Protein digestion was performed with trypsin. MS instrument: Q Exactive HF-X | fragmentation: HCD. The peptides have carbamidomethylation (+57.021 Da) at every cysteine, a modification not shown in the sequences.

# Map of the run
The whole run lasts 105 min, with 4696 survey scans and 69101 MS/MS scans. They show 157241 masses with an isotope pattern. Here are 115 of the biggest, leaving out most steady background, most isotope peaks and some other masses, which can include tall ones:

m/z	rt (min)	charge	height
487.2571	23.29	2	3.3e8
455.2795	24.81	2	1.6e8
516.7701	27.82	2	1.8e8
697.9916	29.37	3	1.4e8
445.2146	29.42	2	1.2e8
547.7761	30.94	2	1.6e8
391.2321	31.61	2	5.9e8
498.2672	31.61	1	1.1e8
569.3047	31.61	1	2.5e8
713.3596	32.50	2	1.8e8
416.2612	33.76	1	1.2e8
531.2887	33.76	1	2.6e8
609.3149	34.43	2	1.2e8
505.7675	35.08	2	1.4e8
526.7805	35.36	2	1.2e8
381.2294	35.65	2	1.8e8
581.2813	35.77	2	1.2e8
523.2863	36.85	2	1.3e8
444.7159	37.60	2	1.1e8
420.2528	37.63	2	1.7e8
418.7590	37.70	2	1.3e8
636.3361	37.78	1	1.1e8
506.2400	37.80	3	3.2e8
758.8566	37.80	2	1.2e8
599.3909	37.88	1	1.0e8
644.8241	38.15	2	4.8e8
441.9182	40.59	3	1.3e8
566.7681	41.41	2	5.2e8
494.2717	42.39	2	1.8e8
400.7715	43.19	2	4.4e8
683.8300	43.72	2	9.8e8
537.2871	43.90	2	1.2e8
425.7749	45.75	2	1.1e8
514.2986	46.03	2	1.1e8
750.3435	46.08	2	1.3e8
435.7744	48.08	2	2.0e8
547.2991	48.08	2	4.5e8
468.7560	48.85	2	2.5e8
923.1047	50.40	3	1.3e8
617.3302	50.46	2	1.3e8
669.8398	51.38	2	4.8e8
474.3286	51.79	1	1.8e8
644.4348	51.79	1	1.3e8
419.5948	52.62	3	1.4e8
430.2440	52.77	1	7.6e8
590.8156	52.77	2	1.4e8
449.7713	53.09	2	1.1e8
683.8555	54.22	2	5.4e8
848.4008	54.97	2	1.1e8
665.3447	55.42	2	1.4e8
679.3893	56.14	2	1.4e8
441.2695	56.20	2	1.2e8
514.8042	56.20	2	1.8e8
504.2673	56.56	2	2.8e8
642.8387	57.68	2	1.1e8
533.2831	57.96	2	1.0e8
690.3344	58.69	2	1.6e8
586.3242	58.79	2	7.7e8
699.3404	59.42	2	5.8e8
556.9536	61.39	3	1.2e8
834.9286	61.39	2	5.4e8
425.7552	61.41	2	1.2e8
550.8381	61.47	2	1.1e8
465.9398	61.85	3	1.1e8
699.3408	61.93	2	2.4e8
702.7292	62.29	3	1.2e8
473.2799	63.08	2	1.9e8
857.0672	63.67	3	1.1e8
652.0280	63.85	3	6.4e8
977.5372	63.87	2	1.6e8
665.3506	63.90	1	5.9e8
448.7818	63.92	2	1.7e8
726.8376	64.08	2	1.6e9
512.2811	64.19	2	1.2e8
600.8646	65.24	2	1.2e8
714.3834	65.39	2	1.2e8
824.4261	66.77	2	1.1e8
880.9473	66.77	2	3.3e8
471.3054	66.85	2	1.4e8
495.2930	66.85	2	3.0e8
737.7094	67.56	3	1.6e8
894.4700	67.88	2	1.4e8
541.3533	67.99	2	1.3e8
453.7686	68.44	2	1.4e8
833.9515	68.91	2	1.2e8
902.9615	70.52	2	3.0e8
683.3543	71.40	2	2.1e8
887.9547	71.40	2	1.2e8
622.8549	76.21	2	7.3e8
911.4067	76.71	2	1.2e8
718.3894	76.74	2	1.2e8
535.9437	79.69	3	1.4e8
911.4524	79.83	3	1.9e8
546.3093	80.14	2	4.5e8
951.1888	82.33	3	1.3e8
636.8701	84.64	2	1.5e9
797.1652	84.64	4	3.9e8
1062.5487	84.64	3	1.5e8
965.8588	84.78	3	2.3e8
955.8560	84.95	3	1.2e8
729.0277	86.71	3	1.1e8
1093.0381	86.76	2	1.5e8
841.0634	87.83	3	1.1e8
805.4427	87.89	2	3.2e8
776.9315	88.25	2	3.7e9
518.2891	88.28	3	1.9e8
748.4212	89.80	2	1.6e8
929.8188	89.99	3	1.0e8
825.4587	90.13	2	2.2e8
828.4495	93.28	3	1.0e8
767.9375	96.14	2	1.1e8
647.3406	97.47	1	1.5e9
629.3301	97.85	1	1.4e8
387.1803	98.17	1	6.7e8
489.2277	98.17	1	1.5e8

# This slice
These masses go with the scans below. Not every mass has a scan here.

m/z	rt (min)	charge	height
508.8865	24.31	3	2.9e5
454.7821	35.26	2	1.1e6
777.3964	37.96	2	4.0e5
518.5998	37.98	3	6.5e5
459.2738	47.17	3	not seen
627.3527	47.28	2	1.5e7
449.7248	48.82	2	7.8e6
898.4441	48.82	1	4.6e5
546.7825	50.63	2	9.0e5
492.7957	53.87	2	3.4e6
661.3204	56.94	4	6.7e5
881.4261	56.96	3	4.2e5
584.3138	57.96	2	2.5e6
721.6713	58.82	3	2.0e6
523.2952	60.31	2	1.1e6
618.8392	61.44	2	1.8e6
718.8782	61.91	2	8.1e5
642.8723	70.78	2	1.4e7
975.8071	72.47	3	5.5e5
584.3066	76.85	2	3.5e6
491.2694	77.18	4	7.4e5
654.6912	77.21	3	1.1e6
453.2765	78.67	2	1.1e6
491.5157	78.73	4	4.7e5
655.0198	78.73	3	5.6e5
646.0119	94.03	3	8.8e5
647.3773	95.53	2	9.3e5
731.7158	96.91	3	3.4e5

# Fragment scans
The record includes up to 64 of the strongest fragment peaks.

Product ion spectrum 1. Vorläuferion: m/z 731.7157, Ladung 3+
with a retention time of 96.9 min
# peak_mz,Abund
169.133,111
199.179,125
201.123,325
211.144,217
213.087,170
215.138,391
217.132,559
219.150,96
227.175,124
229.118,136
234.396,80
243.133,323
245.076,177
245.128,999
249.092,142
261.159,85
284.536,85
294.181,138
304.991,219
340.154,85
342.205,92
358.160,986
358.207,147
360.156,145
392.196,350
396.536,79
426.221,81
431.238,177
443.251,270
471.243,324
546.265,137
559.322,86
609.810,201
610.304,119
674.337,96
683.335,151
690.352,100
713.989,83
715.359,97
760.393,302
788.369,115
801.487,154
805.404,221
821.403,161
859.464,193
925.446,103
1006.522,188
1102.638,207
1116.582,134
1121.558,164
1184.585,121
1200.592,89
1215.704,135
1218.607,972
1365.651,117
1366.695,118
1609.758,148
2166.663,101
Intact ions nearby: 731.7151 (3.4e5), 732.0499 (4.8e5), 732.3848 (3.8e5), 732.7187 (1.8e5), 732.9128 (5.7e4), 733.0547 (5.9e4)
Assignments: 294.181 = y2 +FK, 431.238 = y3 +H, 546.265 = y4 +D, 760.393 = y6 +TI, 859.464 = y7 +V, 1006.522 = y8 +F, 1121.558 = y9 +D, 1218.607 = y10 +P, 609.810 = y10^2+, 805.404 = y13^2+ +PFF, 243.133 = b2 +IE, 358.160 = b3 +D, 471.243 = b4 +I, 1200.592 = y10-H2O, 674.337 = y11-H2O^2+, 215.138 = a2, 443.251 = a4, 199.179 = int. IL-CO, 201.123 = int. VT, 211.144 = int. LP, 213.087 = int. PD, 217.132 = int. PF-CO, 227.175 = int. IL, 229.118 = int. DI, 245.076 = int. ED, 245.128 = int. PF, 360.156 = int. FPD, 392.196 = int. PFF
Interpretation: IEDILPFFPDFVTIDHFK (0.99)

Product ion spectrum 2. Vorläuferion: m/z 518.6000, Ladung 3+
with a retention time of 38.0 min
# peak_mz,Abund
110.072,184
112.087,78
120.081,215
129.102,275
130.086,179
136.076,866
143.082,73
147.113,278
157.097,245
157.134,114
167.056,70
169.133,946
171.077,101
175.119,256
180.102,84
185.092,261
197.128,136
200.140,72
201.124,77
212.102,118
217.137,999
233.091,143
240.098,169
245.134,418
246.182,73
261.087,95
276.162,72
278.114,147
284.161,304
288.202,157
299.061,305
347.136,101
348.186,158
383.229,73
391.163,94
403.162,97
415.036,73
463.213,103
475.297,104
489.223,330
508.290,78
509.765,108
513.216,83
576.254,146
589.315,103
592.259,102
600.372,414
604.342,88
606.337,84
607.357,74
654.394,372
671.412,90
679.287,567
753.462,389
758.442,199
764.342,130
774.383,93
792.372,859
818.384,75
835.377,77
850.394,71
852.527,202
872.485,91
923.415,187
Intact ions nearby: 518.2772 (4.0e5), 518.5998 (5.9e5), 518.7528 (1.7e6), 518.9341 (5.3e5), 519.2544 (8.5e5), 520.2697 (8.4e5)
Assignments: 175.119 = y1 +R, 489.223 = y4 +PCG, 576.254 = y5 +S, 764.342 = y7 +ST, 835.377 = y8 +A, 606.337 = b5, 589.315 = b5-NH3, 200.140 = a2, 110.072 = imm H, 112.087 = imm R-NH3
Interpretation: QVQHILASTSPCGR (0.90)
Probable second peptide in the scan: SPVVGTHLVK/2 at m/z 518.81, with 147.113 = y1, 185.092 = b2, 246.182 = y2, 284.161 = b3, 383.229 = b4, 654.394 = y6, 753.462 = y7, 852.527 = y8

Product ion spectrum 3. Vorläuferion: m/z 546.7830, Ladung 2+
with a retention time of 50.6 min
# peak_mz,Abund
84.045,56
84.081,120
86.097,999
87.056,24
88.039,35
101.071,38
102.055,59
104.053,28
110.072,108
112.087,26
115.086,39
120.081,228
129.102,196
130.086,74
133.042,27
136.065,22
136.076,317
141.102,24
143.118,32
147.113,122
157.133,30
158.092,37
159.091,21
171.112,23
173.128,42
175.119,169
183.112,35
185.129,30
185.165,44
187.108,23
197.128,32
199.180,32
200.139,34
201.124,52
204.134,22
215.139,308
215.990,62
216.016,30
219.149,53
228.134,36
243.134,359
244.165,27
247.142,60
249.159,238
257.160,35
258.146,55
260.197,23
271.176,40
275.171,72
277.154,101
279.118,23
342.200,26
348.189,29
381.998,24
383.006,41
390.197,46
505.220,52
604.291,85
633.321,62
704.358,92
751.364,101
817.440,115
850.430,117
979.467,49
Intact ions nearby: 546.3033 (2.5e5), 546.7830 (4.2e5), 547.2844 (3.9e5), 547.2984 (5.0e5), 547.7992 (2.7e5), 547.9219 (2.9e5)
Assignments: 147.113 = y1 +K, 275.171 = y2 +Q, 390.197 = y3 +D, 505.220 = y4 +D, 604.291 = y5 +V, 751.364 = y6 +F, 850.430 = y7 +V, 979.467 = y8 +E, 243.134 = b2 +IE, 342.200 = b3 +V, 129.102 = y1-H2O, 130.086 = y1-NH3, 257.160 = y2-H2O, 258.146 = y2-NH3, 215.139 = a2, 219.149 = int. VF-CO, 247.142 = int. VF, 84.045 = imm E-H2O, 84.081 = imm K-NH3, 86.097 = imm L/I, 88.039 = imm D, 101.071 = imm Q, 102.055 = imm E, 120.081 = imm F
Interpretation: IEVFVDDQK (0.99)

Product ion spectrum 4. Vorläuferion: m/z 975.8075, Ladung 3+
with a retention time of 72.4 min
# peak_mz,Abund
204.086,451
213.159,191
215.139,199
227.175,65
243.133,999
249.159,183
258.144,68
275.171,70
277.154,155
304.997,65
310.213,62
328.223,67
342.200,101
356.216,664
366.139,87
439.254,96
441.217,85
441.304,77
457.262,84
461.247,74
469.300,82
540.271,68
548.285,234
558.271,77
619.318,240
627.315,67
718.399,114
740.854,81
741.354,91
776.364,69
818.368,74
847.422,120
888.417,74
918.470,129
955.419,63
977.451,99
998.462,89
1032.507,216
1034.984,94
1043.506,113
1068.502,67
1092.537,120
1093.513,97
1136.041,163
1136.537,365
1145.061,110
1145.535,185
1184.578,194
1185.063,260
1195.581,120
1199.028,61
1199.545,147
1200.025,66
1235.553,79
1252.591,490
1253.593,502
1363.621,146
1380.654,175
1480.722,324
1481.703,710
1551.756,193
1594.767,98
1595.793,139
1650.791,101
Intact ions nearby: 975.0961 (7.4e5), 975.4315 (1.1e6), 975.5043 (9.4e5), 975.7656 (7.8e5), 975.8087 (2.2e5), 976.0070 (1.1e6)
Assignments: 818.368 = y7, 955.419 = y8 +H, 1068.502 = y9 +I, 1480.722 = y13, 740.854 = y13^2+, 1551.756 = y14 +A, 776.364 = y14^2+, 1650.791 = y15 +V, 1092.537 = y19^2+, 1136.041 = y20^2+ +S, 1184.578 = y21^2+ +P, 213.159 = b2 +VI, 342.200 = b3 +E, 558.271 = b5 +TD, 1034.984 = y18-H2O^2+, 540.271 = b5-H2O, 741.354 = y13^2+ 13C, 1136.537 = y20^2+ 13C
Interpretation: VIETDPSPYCIVAPDTVIHCEGEPVK (0.90)

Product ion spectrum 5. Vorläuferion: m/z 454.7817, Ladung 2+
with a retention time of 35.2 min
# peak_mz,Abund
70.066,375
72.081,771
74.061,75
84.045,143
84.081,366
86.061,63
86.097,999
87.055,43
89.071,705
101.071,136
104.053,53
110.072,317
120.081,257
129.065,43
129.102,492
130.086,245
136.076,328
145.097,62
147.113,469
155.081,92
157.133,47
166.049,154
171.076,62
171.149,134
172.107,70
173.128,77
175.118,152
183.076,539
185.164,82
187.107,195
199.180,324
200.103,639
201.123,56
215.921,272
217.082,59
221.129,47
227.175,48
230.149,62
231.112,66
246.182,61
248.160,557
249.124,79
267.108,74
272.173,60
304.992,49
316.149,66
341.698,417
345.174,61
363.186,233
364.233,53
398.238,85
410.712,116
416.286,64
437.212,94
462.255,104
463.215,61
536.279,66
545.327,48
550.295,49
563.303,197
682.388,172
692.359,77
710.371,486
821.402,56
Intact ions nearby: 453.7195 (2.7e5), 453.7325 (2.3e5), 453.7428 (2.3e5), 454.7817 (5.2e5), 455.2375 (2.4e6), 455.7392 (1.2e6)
Assignments: 147.113 = y1 +K, 246.182 = y2 +V, 416.286 = y4 +GI, 545.327 = y5 +E, 682.388 = y6 +H, 341.698 = y6^2+, 398.238 = y7^2+ +I, 227.175 = b2 +LI, 364.233 = b3 +H, 550.295 = b5 +EG, 129.102 = y1-H2O, 130.086 = y1-NH3, 199.180 = a2, 437.212 = int. IHEG, 72.081 = imm V, 84.045 = imm E-H2O, 84.081 = imm K-NH3, 86.097 = imm L/I, 110.072 = imm H
Interpretation: LIHEGIVK (0.99)

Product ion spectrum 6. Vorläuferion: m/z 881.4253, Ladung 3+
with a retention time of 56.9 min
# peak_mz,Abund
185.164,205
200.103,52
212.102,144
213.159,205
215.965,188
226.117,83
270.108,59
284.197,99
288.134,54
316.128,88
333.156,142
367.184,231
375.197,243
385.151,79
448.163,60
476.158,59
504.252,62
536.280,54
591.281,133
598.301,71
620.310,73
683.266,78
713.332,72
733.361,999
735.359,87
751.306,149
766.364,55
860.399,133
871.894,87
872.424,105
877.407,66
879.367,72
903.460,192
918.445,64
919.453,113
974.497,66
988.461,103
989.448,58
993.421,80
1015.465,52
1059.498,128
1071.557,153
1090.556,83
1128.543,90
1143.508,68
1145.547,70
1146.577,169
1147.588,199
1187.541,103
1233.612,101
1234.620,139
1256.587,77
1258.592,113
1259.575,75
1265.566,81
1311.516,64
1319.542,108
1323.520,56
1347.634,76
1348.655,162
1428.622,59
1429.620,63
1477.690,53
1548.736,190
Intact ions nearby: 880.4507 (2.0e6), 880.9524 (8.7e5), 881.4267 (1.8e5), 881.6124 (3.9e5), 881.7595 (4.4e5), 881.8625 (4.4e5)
Assignments: 598.301 = y5, 713.332 = y6 +D, 860.399 = y7 +F, 988.461 = y8 +Q, 1059.498 = y9 +A, 1187.541 = y11 +GA, 1258.592 = y12 +A, 1015.465 = b9, 1143.508 = b10 +Q, 1256.587 = b11 +L
Interpretation: LSELDDRADQLQAGAAQFDTNAHR (0.90)

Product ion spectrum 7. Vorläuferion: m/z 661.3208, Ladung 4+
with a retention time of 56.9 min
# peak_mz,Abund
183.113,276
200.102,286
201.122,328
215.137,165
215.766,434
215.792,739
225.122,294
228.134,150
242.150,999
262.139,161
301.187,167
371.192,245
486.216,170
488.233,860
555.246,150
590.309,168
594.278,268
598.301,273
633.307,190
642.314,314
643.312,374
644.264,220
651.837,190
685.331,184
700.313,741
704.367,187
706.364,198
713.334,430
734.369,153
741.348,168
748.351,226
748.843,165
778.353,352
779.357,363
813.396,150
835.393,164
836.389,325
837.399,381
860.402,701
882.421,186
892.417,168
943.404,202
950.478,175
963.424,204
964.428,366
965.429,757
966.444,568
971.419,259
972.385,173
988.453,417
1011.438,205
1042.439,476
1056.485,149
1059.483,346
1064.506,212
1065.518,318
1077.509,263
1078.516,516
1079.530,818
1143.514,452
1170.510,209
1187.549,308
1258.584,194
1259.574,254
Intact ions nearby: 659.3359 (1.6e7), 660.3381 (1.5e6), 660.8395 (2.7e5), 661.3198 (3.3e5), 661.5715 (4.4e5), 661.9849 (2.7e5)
Same neutral mass as scan 6, in a different charge state and at about the same time. Recurring here: that scan's b10, y5, y6, y7, y8, y9, y11 and y12.
Assignments: 598.301 = y5, 200.102 = y5^3+, 713.334 = y6 +D, 860.402 = y7 +F, 988.453 = y8 +Q, 1059.483 = y9 +A, 1187.549 = y11 +GA, 594.278 = y11^2+, 1258.584 = y12 +A, 201.122 = b2 +LS, 1143.514 = b10, 971.419 = y8-NH3, 486.216 = y8-NH3^2+, 183.113 = b2-H2O, 882.421 = b8-H2O, 748.351 = b14-NH3^2+
Interpretation: LSELDDRADQLQAGAAQFDTNAHR (0.90)

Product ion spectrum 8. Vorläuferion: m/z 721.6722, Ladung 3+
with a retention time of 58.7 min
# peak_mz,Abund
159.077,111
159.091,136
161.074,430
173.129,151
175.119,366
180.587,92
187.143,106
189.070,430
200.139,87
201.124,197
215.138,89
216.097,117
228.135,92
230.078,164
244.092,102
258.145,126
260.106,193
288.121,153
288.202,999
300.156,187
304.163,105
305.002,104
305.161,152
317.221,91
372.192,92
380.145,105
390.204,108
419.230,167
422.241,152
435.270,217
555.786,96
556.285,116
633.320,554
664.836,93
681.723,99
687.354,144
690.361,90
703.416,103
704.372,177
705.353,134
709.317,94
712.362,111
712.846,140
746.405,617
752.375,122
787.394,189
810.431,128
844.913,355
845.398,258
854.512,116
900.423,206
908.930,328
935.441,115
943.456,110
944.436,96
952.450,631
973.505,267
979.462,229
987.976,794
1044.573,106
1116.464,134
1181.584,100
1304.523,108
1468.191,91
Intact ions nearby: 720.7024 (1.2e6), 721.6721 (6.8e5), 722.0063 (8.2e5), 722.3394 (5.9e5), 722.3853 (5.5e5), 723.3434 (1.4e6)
Assignments: 175.119 = y1 +R, 288.202 = y2 +L, 633.320 = y5 +TED, 746.405 = y6 +I, 687.354 = y11^2+, 787.394 = y13^2+ +AE, 844.913 = y14^2+ +D, 908.930 = y15^2+ +Q, 952.450 = y16^2+ +S, 987.976 = y17^2+ +A, 189.070 = b2 +GM, 260.106 = b3 +A, 1304.523 = b12, 709.317 = b13^2+ +I, 900.423 = y15-NH3^2+, 943.456 = y16-H2O^2+, 979.462 = y17-NH3^2+, 161.074 = a2, 159.077 = int. AS, 187.143 = int. IT-CO, 200.139 = int. NI-CO, 215.138 = int. IT, 216.097 = int. SQ, 228.135 = int. NI, 230.078 = int. DN, 244.092 = int. QD
Interpretation: GMASQDAEREDNIITEDLR (0.99)

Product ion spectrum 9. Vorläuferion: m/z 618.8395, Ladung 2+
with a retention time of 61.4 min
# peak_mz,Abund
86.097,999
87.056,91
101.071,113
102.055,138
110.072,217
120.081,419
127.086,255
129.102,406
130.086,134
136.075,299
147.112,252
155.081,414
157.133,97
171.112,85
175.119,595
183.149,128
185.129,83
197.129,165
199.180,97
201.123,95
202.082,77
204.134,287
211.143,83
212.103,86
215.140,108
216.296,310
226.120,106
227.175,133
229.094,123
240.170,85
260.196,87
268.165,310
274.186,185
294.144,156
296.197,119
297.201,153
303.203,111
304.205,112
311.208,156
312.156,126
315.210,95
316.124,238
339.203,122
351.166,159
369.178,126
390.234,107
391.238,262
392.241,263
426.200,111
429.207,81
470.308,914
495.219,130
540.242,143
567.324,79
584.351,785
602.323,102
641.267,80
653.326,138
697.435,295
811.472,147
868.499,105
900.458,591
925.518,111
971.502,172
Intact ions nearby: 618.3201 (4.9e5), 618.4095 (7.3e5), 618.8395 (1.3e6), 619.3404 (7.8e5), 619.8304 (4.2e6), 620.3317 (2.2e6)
Assignments: 175.119 = y1 +R, 274.186 = y2 +V, 470.308 = y4 +PV, 584.351 = y5 +N, 697.435 = y6 +I, 811.472 = y7 +N, 868.499 = y8 +G, 925.518 = y9 +G, 312.156 = b3 +(pyro)-QLS, 369.178 = b4 +G, 426.200 = b5 +G, 540.242 = b6 +N, 653.326 = b7 +I, 567.324 = y5-NH3, 294.144 = b3-H2O, 351.166 = b4-H2O, 197.129 = a2, 202.082 = int. SGG, 229.094 = int. GGN, 296.197 = int. PVV, 316.124 = int. SGGN, 86.097 = imm L/I, 87.056 = imm N, 101.071 = imm Q
Interpretation: (pyro)-QLSGGNINPVVR (0.99)

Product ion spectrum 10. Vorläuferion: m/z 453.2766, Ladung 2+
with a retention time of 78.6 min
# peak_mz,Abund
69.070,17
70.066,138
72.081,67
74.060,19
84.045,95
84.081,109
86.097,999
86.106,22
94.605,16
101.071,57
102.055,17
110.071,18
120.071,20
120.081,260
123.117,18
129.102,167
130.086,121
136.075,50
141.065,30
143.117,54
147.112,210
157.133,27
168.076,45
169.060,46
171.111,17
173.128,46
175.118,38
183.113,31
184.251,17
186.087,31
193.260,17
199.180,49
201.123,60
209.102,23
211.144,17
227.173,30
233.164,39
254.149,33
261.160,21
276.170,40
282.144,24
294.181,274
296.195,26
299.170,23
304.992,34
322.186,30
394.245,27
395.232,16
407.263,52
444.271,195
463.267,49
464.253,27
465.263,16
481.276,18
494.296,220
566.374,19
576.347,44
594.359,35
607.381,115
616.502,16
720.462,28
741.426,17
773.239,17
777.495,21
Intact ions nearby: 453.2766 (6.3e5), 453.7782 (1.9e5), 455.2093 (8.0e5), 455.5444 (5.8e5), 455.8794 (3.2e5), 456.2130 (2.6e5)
Assignments: 147.112 = y1 +K, 294.181 = y2 +F, 407.263 = y3 +I, 494.296 = y4 +S, 607.381 = y5 +L, 720.462 = y6 +L, 186.087 = b2 +QG, 299.170 = b3 +L, 129.102 = y1-H2O, 130.086 = y1-NH3, 276.170 = y2-H2O, 168.076 = b2-H2O, 169.060 = b2-NH3, 282.144 = b3-NH3, 394.245 = b4-H2O, 395.232 = b4-NH3, 481.276 = b5-H2O, 594.359 = b6-H2O, 741.426 = b7-H2O, 101.071 = a1, 444.271 = precursor-H2O^2+, 143.117 = int. GL-CO, 171.111 = int. GL, 173.128 = int. LS-CO, 183.113 = int. LS-H2O, 199.180 = int. LL-CO, 201.123 = int. LS, 227.173 = int. LL, 233.164 = int. IF-CO, 261.160 = int. IF, 84.045 = imm Q-NH3, 84.081 = imm K-NH3, 86.097 = imm L/I, 120.081 = imm F
Interpretation: QGLLSIFK (0.99)

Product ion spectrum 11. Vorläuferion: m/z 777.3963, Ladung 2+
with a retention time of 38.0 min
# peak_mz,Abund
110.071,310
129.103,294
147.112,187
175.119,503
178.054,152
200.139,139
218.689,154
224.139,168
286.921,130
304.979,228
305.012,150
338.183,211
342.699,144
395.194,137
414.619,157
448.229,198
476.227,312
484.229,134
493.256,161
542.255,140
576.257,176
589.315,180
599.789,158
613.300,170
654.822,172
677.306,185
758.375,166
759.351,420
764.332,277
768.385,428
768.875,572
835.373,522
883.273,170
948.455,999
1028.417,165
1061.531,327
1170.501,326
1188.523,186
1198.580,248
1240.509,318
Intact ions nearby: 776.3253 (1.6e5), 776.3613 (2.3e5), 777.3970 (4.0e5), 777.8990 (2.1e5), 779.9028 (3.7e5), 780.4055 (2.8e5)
The same neutral mass as scan 2, at another charge and at about the same time. Shared peaks include scan 2's y1, y5, y7 and y8.
Assignments: 175.119 = y1 +R, 576.257 = y5, 677.306 = y6 +T, 764.332 = y7 +S, 835.373 = y8 +A, 948.455 = y9 +L, 1061.531 = y10 +I, 1198.580 = y11 +H, 493.256 = b4, 654.822 = y12-H2O^2+, 338.183 = b3-H2O, 476.227 = b4-NH3, 589.315 = b5-NH3, 200.139 = a2, 768.385 = precursor-H2O^2+, 768.875 = precursor-NH3^2+, 110.071 = imm H
Interpretation: QVQHILASTSPCGR (0.99)

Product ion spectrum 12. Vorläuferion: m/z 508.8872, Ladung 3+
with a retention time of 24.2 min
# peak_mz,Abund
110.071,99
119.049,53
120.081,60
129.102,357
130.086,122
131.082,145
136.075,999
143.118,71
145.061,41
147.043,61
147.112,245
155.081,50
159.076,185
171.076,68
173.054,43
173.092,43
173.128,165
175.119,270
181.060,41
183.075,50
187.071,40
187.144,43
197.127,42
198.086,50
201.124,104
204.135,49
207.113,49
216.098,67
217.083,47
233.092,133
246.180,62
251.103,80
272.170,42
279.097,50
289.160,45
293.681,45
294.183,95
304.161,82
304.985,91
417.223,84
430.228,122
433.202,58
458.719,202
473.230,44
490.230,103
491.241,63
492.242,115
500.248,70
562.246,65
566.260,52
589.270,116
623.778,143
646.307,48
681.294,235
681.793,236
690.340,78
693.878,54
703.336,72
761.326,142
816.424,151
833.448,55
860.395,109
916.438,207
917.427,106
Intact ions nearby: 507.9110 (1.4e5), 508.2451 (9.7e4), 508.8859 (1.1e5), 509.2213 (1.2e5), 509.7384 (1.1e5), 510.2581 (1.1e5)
Assignments: 175.119 = y1 +R, 304.161 = y2 +E, 433.202 = y3 +E, 562.246 = y4 +E, 690.340 = y5 +K, 916.438 = y7 +PE, 458.719 = y7^2+, 566.260 = y9^2+ +TN, 623.778 = y10^2+ +D, 681.294 = y11^2+ +D, 279.097 = b2 +YD, 251.103 = a2, 136.075 = imm Y, 681.793 = y11^2+ 13C
Interpretation: YDDTNPEKEEER (0.99)

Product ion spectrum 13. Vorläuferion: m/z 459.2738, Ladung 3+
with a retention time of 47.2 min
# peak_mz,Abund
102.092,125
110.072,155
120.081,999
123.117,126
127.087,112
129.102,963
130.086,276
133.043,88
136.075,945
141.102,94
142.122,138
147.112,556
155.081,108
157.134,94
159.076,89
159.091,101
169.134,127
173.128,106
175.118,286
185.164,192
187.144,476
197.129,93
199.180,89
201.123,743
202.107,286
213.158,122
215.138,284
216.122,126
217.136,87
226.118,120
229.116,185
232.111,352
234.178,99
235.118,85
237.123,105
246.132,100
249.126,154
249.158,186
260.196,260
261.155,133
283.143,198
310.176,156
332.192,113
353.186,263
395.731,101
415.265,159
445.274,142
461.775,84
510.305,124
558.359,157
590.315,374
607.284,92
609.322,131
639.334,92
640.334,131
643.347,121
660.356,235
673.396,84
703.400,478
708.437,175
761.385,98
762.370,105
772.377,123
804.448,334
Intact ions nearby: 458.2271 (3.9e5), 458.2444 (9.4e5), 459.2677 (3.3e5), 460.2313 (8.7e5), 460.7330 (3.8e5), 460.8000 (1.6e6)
Assignments: 147.112 = y1 +K, 261.155 = y2 +N, 332.192 = y3 +A, 445.274 = y4 +L, 558.359 = y5 +L, 461.775 = y8^2+ +HNI, 510.305 = y9^2+ +P, 229.116 = b2 +DI, 353.186 = b6^2+, 129.102 = y1-H2O, 130.086 = y1-NH3, 201.123 = a2, 110.072 = imm H
Interpretation: DIKPHNILLANK (0.99)

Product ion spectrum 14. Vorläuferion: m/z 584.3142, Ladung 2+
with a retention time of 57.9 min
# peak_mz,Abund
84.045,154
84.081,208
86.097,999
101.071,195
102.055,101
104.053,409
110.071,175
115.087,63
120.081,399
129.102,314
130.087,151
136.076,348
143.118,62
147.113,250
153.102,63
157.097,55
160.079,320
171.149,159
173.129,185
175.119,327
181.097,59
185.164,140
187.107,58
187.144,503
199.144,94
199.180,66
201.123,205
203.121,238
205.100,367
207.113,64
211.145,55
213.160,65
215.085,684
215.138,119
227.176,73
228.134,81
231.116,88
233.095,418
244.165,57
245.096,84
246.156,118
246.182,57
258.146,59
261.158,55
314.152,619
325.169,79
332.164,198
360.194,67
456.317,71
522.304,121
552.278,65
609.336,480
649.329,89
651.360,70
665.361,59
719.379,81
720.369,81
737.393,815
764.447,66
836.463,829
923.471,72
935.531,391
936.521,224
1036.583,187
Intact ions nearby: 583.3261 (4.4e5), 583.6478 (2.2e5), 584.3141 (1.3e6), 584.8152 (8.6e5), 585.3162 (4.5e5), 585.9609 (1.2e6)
Assignments: 175.119 = y1 +R, 246.156 = y2 +A, 522.304 = y4 +YL, 609.336 = y5 +S, 737.393 = y6 +Q, 836.463 = y7 +V, 935.531 = y8 +V, 1036.583 = y9 +T, 233.095 = b2 +MT, 332.164 = b3 +V, 719.379 = y6-H2O, 720.369 = y6-NH3, 360.194 = y6-H2O^2+, 215.085 = b2-H2O, 314.152 = b3-H2O, 205.100 = a2, 171.149 = int. VV-CO, 173.129 = int. TV-CO, 199.144 = int. VV, 201.123 = int. TV, 228.134 = int. VQ, 84.045 = imm Q-NH3, 86.097 = imm L/I, 101.071 = imm Q, 104.053 = imm M, 136.076 = imm Y
Interpretation: MTVVQSYLAR (0.99)

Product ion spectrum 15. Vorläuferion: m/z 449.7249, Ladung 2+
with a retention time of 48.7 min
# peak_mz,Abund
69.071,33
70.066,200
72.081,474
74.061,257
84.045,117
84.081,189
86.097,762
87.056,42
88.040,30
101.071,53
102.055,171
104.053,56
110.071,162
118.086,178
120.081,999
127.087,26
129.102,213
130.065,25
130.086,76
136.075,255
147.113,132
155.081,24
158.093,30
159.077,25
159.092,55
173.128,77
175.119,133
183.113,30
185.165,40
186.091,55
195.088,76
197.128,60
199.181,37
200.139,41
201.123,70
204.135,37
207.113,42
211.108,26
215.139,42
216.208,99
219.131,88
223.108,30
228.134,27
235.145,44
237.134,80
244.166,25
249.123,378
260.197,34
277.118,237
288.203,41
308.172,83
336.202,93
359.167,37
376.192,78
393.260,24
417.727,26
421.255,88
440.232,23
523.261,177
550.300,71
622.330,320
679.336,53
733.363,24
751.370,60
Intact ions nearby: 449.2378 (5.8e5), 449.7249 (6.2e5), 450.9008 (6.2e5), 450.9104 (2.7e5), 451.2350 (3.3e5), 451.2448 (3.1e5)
Assignments: 175.119 = y1 +R, 622.330 = y5, 751.370 = y6 +E, 277.118 = b2 +FE, 158.093 = y1-NH3, 359.167 = y3-NH3, 733.363 = y6-H2O, 249.123 = a2, 72.081 = imm V, 84.045 = imm E-H2O, 87.056 = imm N, 102.055 = imm E, 120.081 = imm F
Interpretation: FEVFNSR (0.99)

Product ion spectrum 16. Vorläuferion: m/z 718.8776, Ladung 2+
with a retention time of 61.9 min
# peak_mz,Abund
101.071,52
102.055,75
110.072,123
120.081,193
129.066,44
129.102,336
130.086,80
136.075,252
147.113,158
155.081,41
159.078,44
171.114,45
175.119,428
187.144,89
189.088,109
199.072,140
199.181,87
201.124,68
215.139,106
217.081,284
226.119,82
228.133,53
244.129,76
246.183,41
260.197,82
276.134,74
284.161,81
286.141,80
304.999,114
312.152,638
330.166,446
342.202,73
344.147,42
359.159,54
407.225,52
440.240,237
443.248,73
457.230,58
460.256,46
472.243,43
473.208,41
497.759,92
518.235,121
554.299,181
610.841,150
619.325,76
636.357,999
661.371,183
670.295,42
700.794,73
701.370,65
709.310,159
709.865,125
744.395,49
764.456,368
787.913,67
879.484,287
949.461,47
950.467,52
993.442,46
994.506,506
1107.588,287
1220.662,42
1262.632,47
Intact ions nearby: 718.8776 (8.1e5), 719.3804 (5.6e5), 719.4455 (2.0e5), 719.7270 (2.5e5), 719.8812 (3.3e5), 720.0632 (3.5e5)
Assignments: 175.119 = y1 +R, 440.240 = y3 +QH, 636.357 = y5 +PV, 764.456 = y6 +K, 879.484 = y7 +D, 994.506 = y8 +D, 497.759 = y8^2+, 1107.588 = y9 +L, 554.299 = y9^2+, 1220.662 = y10 +L, 610.841 = y10^2+, 661.371 = y11^2+ +T, 217.081 = b2 +DT, 330.166 = b3 +L, 443.248 = b4 +L, 1262.632 = b11, 619.325 = y5-NH3, 199.072 = b2-H2O, 312.152 = b3-H2O, 189.088 = a2, 709.865 = precursor-H2O^2+, 187.144 = int. TL-CO, 215.139 = int. TL, 228.133 = int. VQ, 244.129 = int. DK, 342.202 = int. LLD, 344.147 = int. LDD, 457.230 = int. LLDD, 472.243 = int. LDDK, 101.071 = imm Q, 110.072 = imm H
Interpretation: DTLLDDKPVQHR (0.99)

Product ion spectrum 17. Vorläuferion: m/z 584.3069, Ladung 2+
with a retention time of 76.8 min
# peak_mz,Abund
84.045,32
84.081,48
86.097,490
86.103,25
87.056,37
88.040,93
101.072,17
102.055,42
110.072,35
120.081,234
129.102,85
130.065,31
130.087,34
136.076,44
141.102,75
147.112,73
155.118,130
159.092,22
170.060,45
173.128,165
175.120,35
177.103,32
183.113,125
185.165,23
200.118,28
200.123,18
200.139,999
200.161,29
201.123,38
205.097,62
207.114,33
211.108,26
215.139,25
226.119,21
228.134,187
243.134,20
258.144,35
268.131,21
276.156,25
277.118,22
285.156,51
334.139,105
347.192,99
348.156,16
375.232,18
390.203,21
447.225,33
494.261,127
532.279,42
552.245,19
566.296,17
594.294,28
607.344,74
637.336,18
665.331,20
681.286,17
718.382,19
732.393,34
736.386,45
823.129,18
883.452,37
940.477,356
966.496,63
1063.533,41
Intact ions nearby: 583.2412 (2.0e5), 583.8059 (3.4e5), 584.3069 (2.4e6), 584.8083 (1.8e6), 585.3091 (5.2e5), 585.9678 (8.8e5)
Assignments: 147.112 = y1 +K, 276.156 = y2 +E, 347.192 = y3 +A, 494.261 = y4 +F, 607.344 = y5 +I, 736.386 = y6 +E, 883.452 = y7 +F, 940.477 = y8 +G, 228.134 = b2 +NL, 285.156 = b3 +G, 129.102 = y1-H2O, 130.087 = y1-NH3, 258.144 = y2-H2O, 718.382 = y6-H2O, 211.108 = b2-NH3, 268.131 = b3-NH3, 87.056 = a1, 200.139 = a2, 177.103 = int. GF-CO, 205.097 = int. GF, 215.139 = int. EI-CO, 243.134 = int. EI, 277.118 = int. FE, 334.139 = int. GFE, 348.156 = int. FAE, 390.203 = int. FEI, 447.225 = int. LGFE, 84.045 = imm E-H2O, 84.081 = imm K-NH3, 86.097 = imm L/I, 102.055 = imm E, 120.081 = imm F
Interpretation: NLGFEIFAEK (0.99)

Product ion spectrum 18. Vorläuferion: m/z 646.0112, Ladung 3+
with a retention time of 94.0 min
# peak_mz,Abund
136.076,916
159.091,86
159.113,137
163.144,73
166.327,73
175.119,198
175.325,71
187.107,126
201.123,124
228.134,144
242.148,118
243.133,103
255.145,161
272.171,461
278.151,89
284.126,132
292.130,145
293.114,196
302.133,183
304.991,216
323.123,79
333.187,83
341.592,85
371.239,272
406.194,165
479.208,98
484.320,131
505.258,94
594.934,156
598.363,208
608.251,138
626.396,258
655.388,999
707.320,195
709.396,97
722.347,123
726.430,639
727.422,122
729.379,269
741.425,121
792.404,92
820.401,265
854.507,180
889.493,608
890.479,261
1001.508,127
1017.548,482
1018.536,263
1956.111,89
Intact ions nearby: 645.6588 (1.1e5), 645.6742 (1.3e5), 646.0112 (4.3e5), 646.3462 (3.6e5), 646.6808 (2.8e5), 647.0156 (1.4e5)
Assignments: 175.119 = y1 +R, 272.171 = y2 +P, 371.239 = y3 +V, 484.320 = y4 +I, 598.363 = y5 +N, 655.388 = y6 +G, 726.430 = y7 +A, 889.493 = y8 +Y, 1017.548 = y9 +Q, 187.107 = b2 +VS, 302.133 = b3 +D, 707.320 = b6 +LYE, 820.401 = b7 +L, 255.145 = y2-NH3, 709.396 = y7-NH3, 284.126 = b3-H2O, 159.113 = a2, 228.134 = int. VQ, 243.133 = int. EL, 292.130 = int. QY, 293.114 = int. YE, 406.194 = int. LYE, 136.076 = imm Y
Interpretation: VSDLYELVQYAGNIVPR (0.99)

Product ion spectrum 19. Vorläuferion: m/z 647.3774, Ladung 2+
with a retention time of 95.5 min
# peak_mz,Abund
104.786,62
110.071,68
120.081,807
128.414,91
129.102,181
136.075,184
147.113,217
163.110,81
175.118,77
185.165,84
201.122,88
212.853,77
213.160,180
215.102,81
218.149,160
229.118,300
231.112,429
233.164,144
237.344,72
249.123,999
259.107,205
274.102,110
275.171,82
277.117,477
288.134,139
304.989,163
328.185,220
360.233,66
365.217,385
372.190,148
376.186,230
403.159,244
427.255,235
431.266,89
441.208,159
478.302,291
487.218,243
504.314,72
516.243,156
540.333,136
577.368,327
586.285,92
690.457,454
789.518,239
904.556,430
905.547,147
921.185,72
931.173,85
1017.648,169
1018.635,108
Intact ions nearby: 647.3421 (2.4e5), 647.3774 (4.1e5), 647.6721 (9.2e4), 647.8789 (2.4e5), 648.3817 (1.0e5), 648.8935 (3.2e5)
Assignments: 147.113 = y1 +K, 218.149 = y2 +A, 365.217 = y3 +F, 478.302 = y4 +I, 577.368 = y5 +V, 690.457 = y6 +I, 789.518 = y7 +V, 904.556 = y8 +D, 1017.648 = y9 +L, 277.117 = b2 +EF, 129.102 = y1-H2O, 201.122 = y2-NH3, 259.107 = b2-H2O, 372.190 = b3-H2O, 487.218 = b4-H2O, 586.285 = b5-H2O, 249.123 = a2, 185.165 = int. VI-CO, 213.160 = int. VI, 215.102 = int. DV, 229.118 = int. LD, 328.185 = int. LDV, 376.186 = int. FLD, 427.255 = int. DVIV, 431.266 = int. VIFA, 120.081 = imm F
Interpretation: EFLDVIVIFAK (0.99)

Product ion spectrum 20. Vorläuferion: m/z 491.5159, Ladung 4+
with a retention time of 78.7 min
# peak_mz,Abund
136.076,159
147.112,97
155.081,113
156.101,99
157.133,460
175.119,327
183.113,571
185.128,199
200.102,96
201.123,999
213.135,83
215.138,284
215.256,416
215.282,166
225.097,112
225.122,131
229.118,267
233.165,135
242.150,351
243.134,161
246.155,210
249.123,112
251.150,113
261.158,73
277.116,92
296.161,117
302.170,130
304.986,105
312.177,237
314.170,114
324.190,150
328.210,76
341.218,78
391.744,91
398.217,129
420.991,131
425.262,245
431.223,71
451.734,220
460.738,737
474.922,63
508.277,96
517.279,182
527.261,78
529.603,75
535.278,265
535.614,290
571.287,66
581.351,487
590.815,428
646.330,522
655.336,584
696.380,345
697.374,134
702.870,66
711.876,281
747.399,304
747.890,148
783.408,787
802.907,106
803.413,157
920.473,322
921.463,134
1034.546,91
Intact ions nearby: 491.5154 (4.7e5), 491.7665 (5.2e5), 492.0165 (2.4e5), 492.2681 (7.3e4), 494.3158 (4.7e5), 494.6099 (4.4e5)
Assignments: 175.119 = y1 +R, 312.177 = y2 +H, 425.262 = y3 +I, 213.135 = y3^2+, 581.351 = y5 +GV, 696.380 = y6 +N(deam), 783.408 = y7 +S, 920.473 = y8 +H, 460.738 = y8^2+, 517.279 = y9^2+ +L, 655.336 = y11^2+ +EF, 711.876 = y12^2+ +L, 474.922 = y12^3+, 747.399 = y13^2+ +A, 229.118 = b2 +EV, 590.815 = b10^2+, 451.734 = y8-H2O^2+, 508.277 = y9-H2O^2+, 646.330 = y11-H2O^2+, 702.870 = y12-H2O^2+, 802.907 = y14-NH3^2+, 324.190 = b3-H2O, 201.123 = a2, 157.133 = int. AL-CO, 185.128 = int. AL, 200.102 = int. QA, 215.138 = int. LE-CO, 225.097 = int. HS, 225.122 = int. LE-H2O, 233.165 = int. FL-CO, 242.150 = int. LQ, 243.134 = int. LE, 249.123 = int. EF-CO, 251.150 = int. LH, 261.158 = int. FL, 277.116 = int. EF, 296.161 = int. ALE-H2O, 314.170 = int. ALE, 341.218 = int. VLQ, 398.217 = int. FLH, 527.261 = int. EFLH, 803.413 = y14-NH3^2+ 13C
Interpretation: EVLQALEFLHSN(deam)GVIHR (0.99)

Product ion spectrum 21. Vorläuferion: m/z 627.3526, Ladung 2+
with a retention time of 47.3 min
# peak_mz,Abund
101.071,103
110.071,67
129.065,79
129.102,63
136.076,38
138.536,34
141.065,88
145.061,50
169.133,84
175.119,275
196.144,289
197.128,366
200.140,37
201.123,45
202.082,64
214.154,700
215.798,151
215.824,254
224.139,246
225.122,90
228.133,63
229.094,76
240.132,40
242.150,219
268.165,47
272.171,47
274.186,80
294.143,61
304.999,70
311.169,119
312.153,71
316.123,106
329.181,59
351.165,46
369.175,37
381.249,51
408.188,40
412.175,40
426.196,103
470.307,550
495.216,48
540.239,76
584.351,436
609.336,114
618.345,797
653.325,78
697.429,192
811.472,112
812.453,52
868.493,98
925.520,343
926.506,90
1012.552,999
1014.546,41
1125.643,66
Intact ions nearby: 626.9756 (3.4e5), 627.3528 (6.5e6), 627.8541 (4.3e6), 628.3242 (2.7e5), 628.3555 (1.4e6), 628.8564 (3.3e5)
Compared with scan 9, this peptide measures about 17.03 Da heavier. Recurring here: that scan's y1, y2, y4, y5, y6, y7, y8 and y9. Moved by the same mass: scan 9's b3 to 329.181.
Assignments: 175.119 = y1 +R, 274.186 = y2 +V, 470.307 = y4 +PV, 584.351 = y5 +N, 697.429 = y6 +I, 811.472 = y7 +N, 868.493 = y8 +G, 925.520 = y9 +G, 1012.552 = y10 +S, 1125.643 = y11 +L, 242.150 = b2 +QL, 329.181 = b3 +S, 224.139 = b2-H2O, 225.122 = b2-NH3, 311.169 = b3-H2O, 312.153 = b3-NH3, 369.175 = b4-NH3, 426.196 = b5-NH3, 540.239 = b6-NH3, 653.325 = b7-NH3, 101.071 = a1, 214.154 = a2, 618.345 = precursor-H2O^2+, 145.061 = int. SG, 169.133 = int. PV-CO, 197.128 = int. PV, 200.140 = int. NI-CO, 201.123 = int. LS, 202.082 = int. SGG, 228.133 = int. NI, 229.094 = int. GGN, 316.123 = int. SGGN
Interpretation: QLSGGNINPVVR (0.99)

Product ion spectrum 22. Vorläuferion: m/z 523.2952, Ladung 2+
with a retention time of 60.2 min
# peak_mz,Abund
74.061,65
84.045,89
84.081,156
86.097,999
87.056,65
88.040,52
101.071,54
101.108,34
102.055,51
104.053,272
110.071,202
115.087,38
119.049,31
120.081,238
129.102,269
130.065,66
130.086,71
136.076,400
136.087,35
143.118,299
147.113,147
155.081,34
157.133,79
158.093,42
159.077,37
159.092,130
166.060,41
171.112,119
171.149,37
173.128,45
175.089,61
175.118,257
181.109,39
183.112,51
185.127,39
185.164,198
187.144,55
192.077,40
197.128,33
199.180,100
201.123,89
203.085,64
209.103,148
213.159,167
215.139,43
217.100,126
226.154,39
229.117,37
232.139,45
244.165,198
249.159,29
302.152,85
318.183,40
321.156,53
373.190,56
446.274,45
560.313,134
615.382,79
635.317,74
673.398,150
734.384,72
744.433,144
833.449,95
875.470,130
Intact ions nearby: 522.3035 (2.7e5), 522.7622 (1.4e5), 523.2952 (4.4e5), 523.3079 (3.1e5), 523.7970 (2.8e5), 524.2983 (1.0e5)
Assignments: 175.118 = y1 +R, 232.139 = y2 +G, 446.274 = y4 +TL, 560.313 = y5 +N, 673.398 = y6 +I, 744.433 = y7 +A, 875.470 = y8 +M, 171.112 = b2 +GI, 302.152 = b3 +M, 373.190 = b4 +A, 158.093 = y1-NH3, 143.118 = a2, 74.061 = imm T, 86.097 = imm L/I, 87.056 = imm N, 104.053 = imm M
Interpretation: GIMAINTLGR (0.99)

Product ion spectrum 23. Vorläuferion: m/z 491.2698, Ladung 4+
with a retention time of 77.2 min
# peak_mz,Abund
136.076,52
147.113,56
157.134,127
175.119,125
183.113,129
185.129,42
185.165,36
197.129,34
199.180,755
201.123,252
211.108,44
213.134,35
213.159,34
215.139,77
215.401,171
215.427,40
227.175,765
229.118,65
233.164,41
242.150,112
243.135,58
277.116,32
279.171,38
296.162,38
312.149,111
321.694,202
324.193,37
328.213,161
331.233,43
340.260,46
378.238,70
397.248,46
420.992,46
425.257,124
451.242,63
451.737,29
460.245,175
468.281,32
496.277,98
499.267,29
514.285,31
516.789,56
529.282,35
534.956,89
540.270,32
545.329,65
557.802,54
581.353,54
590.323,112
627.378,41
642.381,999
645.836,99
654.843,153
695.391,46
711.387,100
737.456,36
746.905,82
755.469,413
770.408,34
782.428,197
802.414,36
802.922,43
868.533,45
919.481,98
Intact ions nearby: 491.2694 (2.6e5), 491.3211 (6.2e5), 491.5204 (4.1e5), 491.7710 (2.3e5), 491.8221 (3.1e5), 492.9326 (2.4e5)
Relative to scan 20, this peptide measures about 0.98 Da lighter. Recurring here: scan 20's b2, y1, y3, y3^2+ and y5. Moved by the same mass, divided by the ion's charge: scan 20's y6 to 695.391, y7 to 782.428, y8 to 919.481, y8^2+ to 460.245, y9^2+ to 516.789.
Assignments: 175.119 = y1 +R, 425.257 = y3 +IH, 213.134 = y3^2+, 581.353 = y5 +GV, 695.391 = y6 +N, 782.428 = y7 +S, 919.481 = y8 +H, 460.245 = y8^2+, 516.789 = y9^2+ +L, 590.323 = y10^2+ +F, 654.843 = y11^2+ +E, 711.387 = y12^2+ +L, 746.905 = y13^2+ +A, 229.118 = b2 +EV, 451.242 = y8-H2O^2+, 451.737 = y8-NH3^2+, 645.836 = y11-H2O^2+, 802.414 = y14-NH3^2+, 211.108 = b2-H2O, 324.193 = b3-H2O, 201.123 = a2, 802.922 = y14-NH3^2+ 13C
Interpretation: EVLQALEFLHSNGVIHR (0.99)

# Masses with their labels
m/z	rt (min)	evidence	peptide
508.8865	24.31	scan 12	YDDTNPEKEEER
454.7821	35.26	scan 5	LIHEGIVK
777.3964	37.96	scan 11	QVQHILASTSPCGR
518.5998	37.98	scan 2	QVQHILASTSPCGR
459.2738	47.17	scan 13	DIKPHNILLANK
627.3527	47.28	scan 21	QLSGGNINPVVR
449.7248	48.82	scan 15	FEVFNSR
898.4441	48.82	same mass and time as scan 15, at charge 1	FEVFNSR
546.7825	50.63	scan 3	IEVFVDDQK
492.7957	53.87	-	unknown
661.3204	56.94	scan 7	LSELDDRADQLQAGAAQFDTNAHR
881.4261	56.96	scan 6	LSELDDRADQLQAGAAQFDTNAHR
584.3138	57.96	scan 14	MTVVQSYLAR
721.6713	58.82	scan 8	GMASQDAEREDNIITEDLR
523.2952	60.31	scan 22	GIMAINTLGR
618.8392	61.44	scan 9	(pyro)-QLSGGNINPVVR
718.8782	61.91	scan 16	DTLLDDKPVQHR
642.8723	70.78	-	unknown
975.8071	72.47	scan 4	VIETDPSPYCIVAPDTVIHCEGEPVK
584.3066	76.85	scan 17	NLGFEIFAEK
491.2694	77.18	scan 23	EVLQALEFLHSNGVIHR
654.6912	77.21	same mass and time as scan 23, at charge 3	EVLQALEFLHSNGVIHR
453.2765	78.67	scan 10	QGLLSIFK
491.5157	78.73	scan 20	EVLQALEFLHSN(deam)GVIHR
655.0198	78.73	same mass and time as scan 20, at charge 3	EVLQALEFLHSN(deam)GVIHR
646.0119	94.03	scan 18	VSDLYELVQYAGNIVPR
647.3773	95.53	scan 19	EFLDVIVIFAK
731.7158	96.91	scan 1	IEDILPFFPDFVTIDHFK